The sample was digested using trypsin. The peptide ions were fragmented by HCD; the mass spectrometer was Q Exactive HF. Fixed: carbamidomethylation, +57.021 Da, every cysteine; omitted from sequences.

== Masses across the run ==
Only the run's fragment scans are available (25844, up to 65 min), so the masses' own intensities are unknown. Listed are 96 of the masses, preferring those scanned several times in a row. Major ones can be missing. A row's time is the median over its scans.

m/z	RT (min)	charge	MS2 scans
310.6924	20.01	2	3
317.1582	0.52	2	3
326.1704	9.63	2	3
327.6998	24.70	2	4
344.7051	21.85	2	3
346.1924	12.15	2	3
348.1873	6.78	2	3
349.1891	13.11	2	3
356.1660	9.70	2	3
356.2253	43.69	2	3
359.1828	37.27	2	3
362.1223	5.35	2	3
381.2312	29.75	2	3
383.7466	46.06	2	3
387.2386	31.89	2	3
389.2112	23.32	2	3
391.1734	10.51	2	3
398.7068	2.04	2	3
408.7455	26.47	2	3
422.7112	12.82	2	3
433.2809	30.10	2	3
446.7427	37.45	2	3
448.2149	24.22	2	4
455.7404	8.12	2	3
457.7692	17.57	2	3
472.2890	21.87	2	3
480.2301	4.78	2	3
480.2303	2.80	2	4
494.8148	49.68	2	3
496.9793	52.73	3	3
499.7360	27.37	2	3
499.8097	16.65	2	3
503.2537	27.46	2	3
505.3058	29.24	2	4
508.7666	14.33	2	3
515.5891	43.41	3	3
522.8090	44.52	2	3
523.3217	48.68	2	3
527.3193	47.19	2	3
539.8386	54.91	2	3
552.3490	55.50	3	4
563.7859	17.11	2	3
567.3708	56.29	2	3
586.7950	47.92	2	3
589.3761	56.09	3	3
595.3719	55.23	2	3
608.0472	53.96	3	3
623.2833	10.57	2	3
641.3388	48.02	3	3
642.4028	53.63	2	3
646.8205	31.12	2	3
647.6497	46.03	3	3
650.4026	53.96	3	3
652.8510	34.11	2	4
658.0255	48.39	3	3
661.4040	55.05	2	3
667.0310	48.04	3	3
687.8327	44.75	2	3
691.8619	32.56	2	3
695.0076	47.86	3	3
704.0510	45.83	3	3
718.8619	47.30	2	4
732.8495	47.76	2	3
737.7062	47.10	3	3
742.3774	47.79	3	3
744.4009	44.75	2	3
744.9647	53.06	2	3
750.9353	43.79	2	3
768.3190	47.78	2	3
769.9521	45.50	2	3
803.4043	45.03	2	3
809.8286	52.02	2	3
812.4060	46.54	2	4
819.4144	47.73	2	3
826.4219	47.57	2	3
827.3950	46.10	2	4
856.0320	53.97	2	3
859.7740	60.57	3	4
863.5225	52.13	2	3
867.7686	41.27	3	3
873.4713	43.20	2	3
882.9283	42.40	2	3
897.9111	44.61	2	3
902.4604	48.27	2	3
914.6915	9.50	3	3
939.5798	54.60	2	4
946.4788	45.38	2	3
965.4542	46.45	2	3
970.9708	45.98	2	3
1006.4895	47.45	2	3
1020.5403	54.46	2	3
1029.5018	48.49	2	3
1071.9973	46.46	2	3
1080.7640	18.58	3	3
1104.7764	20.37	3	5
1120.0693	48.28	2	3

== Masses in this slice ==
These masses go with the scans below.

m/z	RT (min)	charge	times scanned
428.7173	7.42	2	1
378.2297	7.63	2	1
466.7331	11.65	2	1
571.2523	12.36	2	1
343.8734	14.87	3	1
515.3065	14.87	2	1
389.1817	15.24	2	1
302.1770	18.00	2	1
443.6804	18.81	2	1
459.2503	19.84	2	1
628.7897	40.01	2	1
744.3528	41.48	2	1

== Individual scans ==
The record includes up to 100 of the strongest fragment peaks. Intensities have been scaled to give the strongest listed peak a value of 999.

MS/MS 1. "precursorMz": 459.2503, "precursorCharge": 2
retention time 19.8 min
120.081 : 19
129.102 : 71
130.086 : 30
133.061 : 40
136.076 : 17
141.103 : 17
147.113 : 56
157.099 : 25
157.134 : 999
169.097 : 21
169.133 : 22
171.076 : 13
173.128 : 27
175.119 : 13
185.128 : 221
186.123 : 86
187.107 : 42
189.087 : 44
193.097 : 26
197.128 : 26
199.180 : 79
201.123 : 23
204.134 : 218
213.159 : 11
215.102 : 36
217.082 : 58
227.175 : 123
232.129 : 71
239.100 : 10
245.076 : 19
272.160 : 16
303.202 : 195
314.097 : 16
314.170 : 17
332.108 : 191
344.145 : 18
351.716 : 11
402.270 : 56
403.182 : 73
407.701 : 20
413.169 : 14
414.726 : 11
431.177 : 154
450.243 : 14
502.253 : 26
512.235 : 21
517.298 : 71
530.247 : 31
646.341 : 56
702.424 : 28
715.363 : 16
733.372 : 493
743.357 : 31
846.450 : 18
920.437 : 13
Labelled peaks: 129.102 (y1-H2O), 130.086 (y1-NH3), 147.113 (y1), 157.099 (internal VG), 157.134 (a2), 173.128 (internal LS-CO), 185.128 (b2), 186.123 (y2-H2O), 187.107 (y2-NH3), 189.087 (internal SE-CO), 201.123 (internal LS), 204.134 (y2), 215.102 (internal DV), 217.082 (internal SE), 245.076 (internal ED), 272.160 (b3), 303.202 (y3), 314.097 (internal SED-H2O), 314.170 (internal DVV), 332.108 (internal SED), 344.145 (internal EDV), 402.270 (y4), 414.726 (y8-H2O^2), 431.177 (internal SEDV), 450.243 (prec-H2O^2), 517.298 (y5), 646.341 (y6), 715.363 (y7-H2O), 733.372 (y7), 846.450 (y8)
Shortlist: {"ALSEDVVGK": "99%"}

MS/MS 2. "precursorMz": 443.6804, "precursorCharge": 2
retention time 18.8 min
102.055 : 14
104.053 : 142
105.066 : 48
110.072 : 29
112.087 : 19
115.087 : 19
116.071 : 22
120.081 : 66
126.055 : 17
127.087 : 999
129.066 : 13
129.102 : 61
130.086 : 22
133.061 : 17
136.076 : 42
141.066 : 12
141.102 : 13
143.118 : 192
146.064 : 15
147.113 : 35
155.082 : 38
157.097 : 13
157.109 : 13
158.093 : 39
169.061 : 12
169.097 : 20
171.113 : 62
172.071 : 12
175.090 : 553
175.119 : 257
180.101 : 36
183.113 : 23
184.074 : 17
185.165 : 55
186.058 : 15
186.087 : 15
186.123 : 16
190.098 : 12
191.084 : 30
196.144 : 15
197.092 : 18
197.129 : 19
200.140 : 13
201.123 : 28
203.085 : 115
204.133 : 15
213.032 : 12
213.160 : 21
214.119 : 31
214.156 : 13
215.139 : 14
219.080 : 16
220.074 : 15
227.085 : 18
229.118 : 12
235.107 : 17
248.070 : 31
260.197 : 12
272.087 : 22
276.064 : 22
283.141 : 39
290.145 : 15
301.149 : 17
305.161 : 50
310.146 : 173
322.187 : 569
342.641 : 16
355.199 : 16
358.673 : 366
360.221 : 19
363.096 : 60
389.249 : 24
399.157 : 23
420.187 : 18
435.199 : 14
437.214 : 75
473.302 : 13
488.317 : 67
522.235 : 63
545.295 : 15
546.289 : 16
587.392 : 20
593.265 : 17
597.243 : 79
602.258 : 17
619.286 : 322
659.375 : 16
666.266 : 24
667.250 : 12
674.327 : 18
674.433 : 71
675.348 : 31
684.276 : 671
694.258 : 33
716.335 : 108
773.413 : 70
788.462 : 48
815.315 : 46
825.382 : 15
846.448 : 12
Labelled peaks: 104.053 (imm M), 112.087 (imm R-NH3), 120.081 (imm F), 157.109 (y1-H2O), 158.093 (y1-NH3), 175.090 (a2), 175.119 (y1), 191.084 (internal MS-CO), 203.085 (b2), 219.080 (internal MS), 220.074 (internal SC-CO), 248.070 (internal SC), 276.064 (internal CD), 305.161 (y2-NH3), 322.187 (y2), 342.641 (y5^2), 363.096 (internal SCD), 399.157 (y6-H2O^2), 420.187 (y3-NH3), 437.214 (y3), 597.243 (y4), 666.266 (y5-H2O), 667.250 (y5-NH3), 684.276 (y5), 815.315 (y6)
Shortlist: {"AMSCDFR": "99%"}

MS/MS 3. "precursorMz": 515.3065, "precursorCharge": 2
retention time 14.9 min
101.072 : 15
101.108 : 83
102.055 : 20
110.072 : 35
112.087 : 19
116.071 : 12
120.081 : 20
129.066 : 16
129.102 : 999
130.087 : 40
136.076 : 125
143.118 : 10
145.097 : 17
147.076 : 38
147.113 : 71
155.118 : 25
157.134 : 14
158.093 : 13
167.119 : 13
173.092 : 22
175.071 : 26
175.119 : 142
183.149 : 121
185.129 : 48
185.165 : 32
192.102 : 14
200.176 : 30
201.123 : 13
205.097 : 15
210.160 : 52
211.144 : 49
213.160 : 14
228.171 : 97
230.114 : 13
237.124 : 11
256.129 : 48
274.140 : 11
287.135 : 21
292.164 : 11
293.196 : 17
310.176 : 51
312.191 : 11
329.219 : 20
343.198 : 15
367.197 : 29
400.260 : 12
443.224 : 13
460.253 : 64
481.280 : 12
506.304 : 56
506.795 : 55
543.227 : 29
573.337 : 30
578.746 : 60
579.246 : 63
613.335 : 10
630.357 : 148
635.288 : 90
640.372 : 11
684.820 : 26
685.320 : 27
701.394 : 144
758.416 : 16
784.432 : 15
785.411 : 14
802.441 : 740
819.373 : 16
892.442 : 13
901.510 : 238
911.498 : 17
Labelled peaks: 101.072 (internal AG-CO), 101.108 (a1), 102.055 (imm E), 112.087 (imm R-NH3), 129.066 (internal AG), 145.097 (internal TA-CO), 158.093 (y1-NH3), 173.092 (internal TA), 175.119 (y1), 200.176 (a2), 201.123 (internal VT), 210.160 (b2-H2O), 211.144 (b2-NH3), 228.171 (b2), 230.114 (internal TAG), 287.135 (y2-NH3), 312.191 (b3-NH3), 329.219 (b3), 343.198 (internal TAGI), 443.224 (y4-NH3), 460.253 (y4), 506.304 (prec-H2O^2), 506.795 (prec-NH3^2), 573.337 (y5), 613.335 (y6-NH3), 630.357 (y6), 701.394 (y7), 784.432 (y8-H2O), 785.411 (y8-NH3), 802.441 (y8), 901.510 (y9)
Shortlist: {"KVTAGIGVER": "99%"}

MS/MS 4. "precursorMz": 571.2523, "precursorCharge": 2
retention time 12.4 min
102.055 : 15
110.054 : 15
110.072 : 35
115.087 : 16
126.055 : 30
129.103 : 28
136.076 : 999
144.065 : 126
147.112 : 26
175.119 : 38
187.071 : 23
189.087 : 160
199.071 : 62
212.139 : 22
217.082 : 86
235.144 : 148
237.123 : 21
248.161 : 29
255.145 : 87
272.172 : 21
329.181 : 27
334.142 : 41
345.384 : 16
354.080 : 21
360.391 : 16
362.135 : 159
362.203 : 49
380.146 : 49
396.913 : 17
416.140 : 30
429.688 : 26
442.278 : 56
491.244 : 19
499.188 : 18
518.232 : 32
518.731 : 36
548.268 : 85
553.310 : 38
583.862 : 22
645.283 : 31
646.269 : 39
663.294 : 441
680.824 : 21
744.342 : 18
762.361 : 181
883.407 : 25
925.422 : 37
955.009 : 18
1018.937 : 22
Labelled peaks: 102.055 (imm E), 129.103 (y1-H2O), 136.076 (imm Y), 147.112 (y1), 187.071 (internal GE), 189.087 (a2), 199.071 (b2-H2O), 217.082 (b2), 248.161 (y2), 362.135 (b3-H2O), 362.203 (y3), 380.146 (b3), 416.140 (internal N[+0.9840]GEN), 491.244 (y4), 548.268 (y5), 645.283 (y6-H2O), 646.269 (y6-NH3), 663.294 (y6), 744.342 (y7-H2O), 762.361 (y7), 925.422 (y8)
Shortlist: {"DTYVN[+0.9840]GENTK": "99%"}

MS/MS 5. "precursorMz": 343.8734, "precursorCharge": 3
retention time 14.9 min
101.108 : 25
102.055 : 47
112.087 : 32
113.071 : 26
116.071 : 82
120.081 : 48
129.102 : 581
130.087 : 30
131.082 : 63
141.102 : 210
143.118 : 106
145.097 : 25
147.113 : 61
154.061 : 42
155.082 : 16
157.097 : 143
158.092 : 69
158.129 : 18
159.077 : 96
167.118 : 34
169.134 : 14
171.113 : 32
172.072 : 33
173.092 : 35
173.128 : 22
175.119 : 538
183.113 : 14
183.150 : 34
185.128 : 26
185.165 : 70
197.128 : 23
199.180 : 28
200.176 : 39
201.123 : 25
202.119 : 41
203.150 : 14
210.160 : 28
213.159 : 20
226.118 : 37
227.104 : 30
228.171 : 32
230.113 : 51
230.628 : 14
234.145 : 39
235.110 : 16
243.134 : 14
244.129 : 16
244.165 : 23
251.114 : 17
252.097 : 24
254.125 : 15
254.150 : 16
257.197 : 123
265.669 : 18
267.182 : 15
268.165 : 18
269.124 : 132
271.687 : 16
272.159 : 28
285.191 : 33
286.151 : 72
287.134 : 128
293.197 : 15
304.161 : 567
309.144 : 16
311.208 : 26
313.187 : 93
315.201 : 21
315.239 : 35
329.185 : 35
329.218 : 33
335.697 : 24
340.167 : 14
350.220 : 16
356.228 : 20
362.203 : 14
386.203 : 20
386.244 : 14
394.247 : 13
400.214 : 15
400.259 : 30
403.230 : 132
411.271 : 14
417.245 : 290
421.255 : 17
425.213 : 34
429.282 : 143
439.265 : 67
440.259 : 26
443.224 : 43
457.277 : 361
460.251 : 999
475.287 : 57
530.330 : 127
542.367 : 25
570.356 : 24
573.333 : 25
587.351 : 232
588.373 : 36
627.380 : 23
The same neutral mass as scan 3, at another charge and at about the same time. The peaks in common include scan 3's b2, b3, y1, y4 and y5.
Labelled peaks: 101.108 (a1), 102.055 (imm E), 112.087 (imm R-NH3), 129.102 (internal GV-CO), 143.118 (internal GI-CO), 145.097 (internal TA-CO), 155.082 (internal TA-H2O), 157.097 (internal GV), 158.092 (y1-NH3), 171.113 (internal GI), 173.092 (internal TA), 173.128 (internal VT-CO), 175.119 (y1), 183.113 (internal VT-H2O), 200.176 (a2), 201.123 (internal VT), 202.119 (y3^2), 210.160 (b2-H2O), 228.171 (b2), 230.113 (internal TAG), 230.628 (y4^2), 254.150 (internal VTA-H2O), 272.159 (internal VTA), 286.151 (y2-H2O), 287.134 (y2-NH3), 304.161 (y2), 311.208 (b3-H2O), 329.218 (b3), 386.203 (y3-NH3), 400.259 (b4), 403.230 (y3), 429.282 (a5), 439.265 (b5-H2O), 443.224 (y4-NH3), 457.277 (b5), 460.251 (y4), 542.367 (a6), 570.356 (b6), 573.333 (y5), 627.380 (b7)
Shortlist: {"KVTAGIGVER": "99%"}

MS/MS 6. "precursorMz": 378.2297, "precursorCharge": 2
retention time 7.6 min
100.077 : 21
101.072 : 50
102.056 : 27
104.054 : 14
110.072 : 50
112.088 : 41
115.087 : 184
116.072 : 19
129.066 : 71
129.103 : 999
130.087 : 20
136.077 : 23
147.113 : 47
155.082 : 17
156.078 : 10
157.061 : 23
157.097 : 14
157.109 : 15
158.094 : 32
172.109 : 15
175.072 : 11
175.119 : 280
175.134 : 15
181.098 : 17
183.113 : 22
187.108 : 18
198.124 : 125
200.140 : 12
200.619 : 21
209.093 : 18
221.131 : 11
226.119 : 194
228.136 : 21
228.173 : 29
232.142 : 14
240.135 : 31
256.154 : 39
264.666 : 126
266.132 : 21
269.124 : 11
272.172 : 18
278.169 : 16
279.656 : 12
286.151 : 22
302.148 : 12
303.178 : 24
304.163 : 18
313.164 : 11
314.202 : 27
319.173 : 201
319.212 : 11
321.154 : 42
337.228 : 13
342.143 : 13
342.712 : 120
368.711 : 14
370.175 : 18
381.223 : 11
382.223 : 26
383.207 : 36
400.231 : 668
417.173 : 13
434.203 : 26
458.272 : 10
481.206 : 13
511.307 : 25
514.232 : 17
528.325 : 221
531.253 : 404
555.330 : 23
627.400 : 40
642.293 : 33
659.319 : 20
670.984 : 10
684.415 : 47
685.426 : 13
Labelled peaks: 101.072 (a2), 112.088 (imm R-NH3), 129.066 (b2), 157.109 (y1-H2O), 158.094 (y1-NH3), 175.119 (y1), 200.140 (a3), 228.136 (b3), 256.154 (y4-NH3^2), 264.666 (y4^2), 286.151 (y2-NH3), 303.178 (y2), 314.202 (y5^2), 342.712 (y6^2), 382.223 (y3-H2O), 383.207 (y3-NH3), 400.231 (y3), 528.325 (y4), 627.400 (y5), 684.415 (y6)
Shortlist: {"AGVKPQR": "99%"}

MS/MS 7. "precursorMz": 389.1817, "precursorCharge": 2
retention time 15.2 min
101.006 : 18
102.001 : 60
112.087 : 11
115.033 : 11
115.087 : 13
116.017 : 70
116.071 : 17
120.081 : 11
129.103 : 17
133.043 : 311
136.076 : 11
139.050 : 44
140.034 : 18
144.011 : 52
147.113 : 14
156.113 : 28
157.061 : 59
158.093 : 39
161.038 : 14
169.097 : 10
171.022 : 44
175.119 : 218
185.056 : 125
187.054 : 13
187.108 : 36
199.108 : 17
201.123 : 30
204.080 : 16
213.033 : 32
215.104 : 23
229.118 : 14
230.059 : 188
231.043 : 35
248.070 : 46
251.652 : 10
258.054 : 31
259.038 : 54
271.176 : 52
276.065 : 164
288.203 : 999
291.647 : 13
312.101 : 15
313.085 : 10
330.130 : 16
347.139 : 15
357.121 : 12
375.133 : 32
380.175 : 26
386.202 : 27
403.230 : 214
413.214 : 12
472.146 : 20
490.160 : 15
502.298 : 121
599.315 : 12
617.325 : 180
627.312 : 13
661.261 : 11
Labelled peaks: -
Shortlist: no reliable match

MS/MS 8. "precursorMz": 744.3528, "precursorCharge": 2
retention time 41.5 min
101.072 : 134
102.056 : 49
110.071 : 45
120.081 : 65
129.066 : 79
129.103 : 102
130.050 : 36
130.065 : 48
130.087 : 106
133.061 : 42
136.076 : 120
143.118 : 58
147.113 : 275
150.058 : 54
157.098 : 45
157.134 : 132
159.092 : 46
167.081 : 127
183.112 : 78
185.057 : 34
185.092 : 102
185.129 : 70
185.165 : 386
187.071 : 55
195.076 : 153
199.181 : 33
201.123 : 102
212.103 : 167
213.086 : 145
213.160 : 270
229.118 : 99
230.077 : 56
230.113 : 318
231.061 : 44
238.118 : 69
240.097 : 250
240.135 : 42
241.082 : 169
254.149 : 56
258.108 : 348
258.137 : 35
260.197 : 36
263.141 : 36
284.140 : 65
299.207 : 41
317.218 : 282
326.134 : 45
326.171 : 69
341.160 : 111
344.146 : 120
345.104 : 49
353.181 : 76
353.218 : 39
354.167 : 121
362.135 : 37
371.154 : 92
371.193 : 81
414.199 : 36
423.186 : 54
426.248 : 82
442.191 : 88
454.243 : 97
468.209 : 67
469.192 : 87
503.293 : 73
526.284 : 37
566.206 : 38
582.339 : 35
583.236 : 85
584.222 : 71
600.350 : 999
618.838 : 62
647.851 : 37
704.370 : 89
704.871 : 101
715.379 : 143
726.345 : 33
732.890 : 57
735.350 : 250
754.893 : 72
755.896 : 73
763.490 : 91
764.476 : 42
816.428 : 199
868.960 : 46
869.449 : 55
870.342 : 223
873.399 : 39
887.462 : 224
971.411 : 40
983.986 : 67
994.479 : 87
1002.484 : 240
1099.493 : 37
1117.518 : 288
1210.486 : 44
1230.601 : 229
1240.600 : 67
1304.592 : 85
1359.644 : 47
Labelled peaks: 101.072 (a1), 102.056 (imm E), 129.103 (y1-H2O), 130.087 (y1-NH3), 147.113 (y1), 159.092 (imm W), 185.092 (internal DP-CO), 187.071 (internal DA), 201.123 (internal LD-CO), 213.086 (internal DP), 229.118 (internal LD), 230.113 (a2), 231.061 (internal DD), 240.097 (b2-H2O), 241.082 (b2-NH3), 258.108 (b2), 260.197 (y2), 284.140 (internal PW), 299.207 (y3-H2O), 317.218 (y3), 341.160 (internal PWG), 344.146 (internal LDD), 353.181 (b3-H2O), 354.167 (b3-NH3), 371.193 (b3), 454.243 (internal PWGI), 468.209 (b4-H2O), 469.192 (b4-NH3), 503.293 (y4), 583.236 (b5-H2O), 584.222 (b5-NH3), 600.350 (y5), 715.379 (y6), 735.350 (prec-H2O^2), 816.428 (y7), 869.449 (y8-H2O), 870.342 (b8-H2O), 887.462 (y8), 1002.484 (y9), 1117.518 (y10), 1230.601 (y11), 1359.644 (y12)
Shortlist: {"QELDDATDPWGIK": "99%"}

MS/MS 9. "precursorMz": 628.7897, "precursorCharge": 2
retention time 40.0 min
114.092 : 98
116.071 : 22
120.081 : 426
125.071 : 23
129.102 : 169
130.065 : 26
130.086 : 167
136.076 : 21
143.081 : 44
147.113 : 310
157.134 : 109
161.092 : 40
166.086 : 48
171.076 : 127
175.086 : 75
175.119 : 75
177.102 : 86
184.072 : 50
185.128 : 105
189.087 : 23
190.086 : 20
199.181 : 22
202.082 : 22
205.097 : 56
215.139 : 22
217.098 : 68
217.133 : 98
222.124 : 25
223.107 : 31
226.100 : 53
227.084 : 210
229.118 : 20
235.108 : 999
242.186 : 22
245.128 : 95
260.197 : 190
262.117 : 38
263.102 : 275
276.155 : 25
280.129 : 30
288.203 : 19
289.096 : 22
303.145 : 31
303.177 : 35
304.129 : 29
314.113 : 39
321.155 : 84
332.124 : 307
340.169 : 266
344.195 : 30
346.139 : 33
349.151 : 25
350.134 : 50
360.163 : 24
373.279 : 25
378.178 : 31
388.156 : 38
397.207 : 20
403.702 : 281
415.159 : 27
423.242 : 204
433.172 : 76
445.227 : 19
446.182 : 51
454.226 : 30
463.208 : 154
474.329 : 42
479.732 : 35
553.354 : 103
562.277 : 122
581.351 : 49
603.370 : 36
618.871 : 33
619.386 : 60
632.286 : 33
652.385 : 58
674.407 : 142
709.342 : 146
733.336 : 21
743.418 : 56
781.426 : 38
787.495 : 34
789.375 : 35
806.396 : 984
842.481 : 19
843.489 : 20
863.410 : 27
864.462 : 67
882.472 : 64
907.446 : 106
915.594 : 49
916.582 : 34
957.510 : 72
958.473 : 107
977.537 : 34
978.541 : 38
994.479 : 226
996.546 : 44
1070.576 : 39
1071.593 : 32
Labelled peaks: 120.081 (imm F), 161.092 (internal ST-CO), 171.076 (internal ST-H2O), 175.119 (y1), 189.087 (internal ST), 217.133 (internal PF-CO), 235.108 (a2), 245.128 (internal PF), 263.102 (b2), 289.096 (internal CGA), 303.177 (y3), 332.124 (b3-H2O), 344.195 (internal PFV), 350.134 (b3), 403.702 (y7^2), 433.172 (b4-H2O), 446.182 (y4-NH3), 454.226 (y8^2), 463.208 (y4), 562.277 (y5), 632.286 (internal PFVCGA), 709.342 (y6), 789.375 (y7-NH3), 806.396 (y7), 907.446 (y8), 994.479 (y9)
Shortlist: {"DFSTPFVCGAR": "99%"}

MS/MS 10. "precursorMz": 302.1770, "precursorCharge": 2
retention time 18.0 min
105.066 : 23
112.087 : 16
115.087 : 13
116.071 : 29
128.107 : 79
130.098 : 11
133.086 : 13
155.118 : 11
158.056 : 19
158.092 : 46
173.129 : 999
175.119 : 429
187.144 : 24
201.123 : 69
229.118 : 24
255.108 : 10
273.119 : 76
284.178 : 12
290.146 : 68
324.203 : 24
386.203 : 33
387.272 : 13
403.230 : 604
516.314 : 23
Labelled peaks: 173.129 (a2), 201.123 (b2), 386.203 (b5), 403.230 (y5), 516.314 (y6)
Shortlist: {"SLGAGAK": "85%"}

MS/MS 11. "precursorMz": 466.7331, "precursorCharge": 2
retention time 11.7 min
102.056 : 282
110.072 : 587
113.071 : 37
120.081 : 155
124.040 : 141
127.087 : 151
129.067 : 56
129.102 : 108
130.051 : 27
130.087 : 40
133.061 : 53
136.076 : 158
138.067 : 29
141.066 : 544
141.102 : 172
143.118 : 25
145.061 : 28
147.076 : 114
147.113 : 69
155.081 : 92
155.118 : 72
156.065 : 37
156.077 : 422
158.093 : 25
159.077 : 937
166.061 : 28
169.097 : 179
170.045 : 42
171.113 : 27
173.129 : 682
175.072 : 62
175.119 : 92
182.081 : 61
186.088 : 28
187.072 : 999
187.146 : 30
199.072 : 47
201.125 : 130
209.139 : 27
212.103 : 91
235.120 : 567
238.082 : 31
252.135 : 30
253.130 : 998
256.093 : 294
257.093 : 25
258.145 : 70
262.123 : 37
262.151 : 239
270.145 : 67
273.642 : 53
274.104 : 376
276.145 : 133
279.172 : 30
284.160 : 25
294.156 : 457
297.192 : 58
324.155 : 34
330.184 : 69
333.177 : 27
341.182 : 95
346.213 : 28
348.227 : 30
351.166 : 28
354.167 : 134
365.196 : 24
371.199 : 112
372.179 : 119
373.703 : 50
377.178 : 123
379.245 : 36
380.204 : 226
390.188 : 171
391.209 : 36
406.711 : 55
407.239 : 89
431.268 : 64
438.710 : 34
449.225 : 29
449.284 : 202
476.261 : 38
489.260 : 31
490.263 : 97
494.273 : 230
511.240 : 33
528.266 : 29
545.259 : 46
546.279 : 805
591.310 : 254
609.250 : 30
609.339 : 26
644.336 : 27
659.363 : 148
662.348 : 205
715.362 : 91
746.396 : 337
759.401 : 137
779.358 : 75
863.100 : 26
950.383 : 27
Labelled peaks: 102.056 (imm E), 110.072 (imm H), 138.067 (y1-H2O), 143.118 (internal IG-CO), 156.077 (y1), 159.077 (a2), 171.113 (internal IG), 173.129 (internal SI-CO), 187.072 (b2), 201.125 (internal SI), 235.120 (y2-H2O), 253.130 (y2), 256.093 (b3-H2O), 258.145 (internal SIG), 273.642 (y5^2), 274.104 (b3), 294.156 (internal GVH), 330.184 (y6^2), 372.179 (y3-H2O), 373.703 (y7^2), 390.188 (y3), 391.209 (internal GVHP), 407.239 (internal IGVH), 489.260 (y4), 546.279 (y5), 659.363 (y6), 746.396 (y7)
Shortlist: {"GESIGVHPH": "99%"}

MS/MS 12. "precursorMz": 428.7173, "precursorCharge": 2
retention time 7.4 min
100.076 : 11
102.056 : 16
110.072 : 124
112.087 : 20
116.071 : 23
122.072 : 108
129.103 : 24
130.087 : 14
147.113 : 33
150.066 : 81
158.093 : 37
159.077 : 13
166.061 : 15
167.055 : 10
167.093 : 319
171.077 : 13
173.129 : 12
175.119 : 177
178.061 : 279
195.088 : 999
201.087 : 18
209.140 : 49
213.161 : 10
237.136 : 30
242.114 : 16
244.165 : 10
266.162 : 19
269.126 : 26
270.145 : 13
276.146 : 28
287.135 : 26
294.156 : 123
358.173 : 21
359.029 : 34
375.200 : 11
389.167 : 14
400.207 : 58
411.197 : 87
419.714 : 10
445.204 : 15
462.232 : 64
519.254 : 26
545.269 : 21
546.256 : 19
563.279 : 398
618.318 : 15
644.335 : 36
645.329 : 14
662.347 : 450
Labelled peaks: 102.056 (imm E), 110.072 (imm H), 112.087 (imm R-NH3), 158.093 (y1-NH3), 159.077 (internal SA), 167.093 (a2), 175.119 (y1), 195.088 (b2), 201.087 (internal AE), 209.140 (internal HV-CO), 237.136 (internal HV), 266.162 (a3), 276.146 (b3-H2O), 287.135 (y2-NH3), 294.156 (b3), 358.173 (y3-NH3), 375.200 (y3), 389.167 (internal TSAE), 400.207 (y7^2), 419.714 (prec-H2O^2), 445.204 (y4-NH3), 462.232 (y4), 545.269 (y5-H2O), 546.256 (y5-NH3), 563.279 (y5), 644.335 (y6-H2O), 662.347 (y6)
Shortlist: {"GHVTSAER": "99%"}

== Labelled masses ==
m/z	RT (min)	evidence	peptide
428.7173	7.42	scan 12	GHVTSAER
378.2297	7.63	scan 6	AGVKPQR
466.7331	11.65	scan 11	GESIGVHPH
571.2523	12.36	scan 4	DTYVN[+0.9840]GENTK
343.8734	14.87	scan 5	KVTAGIGVER
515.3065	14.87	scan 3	KVTAGIGVER
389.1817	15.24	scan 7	not assigned
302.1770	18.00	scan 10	SLGAGAK
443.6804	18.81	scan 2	AMSCDFR
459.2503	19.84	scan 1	ALSEDVVGK
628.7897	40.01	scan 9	DFSTPFVCGAR
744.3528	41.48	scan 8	QELDDATDPWGIK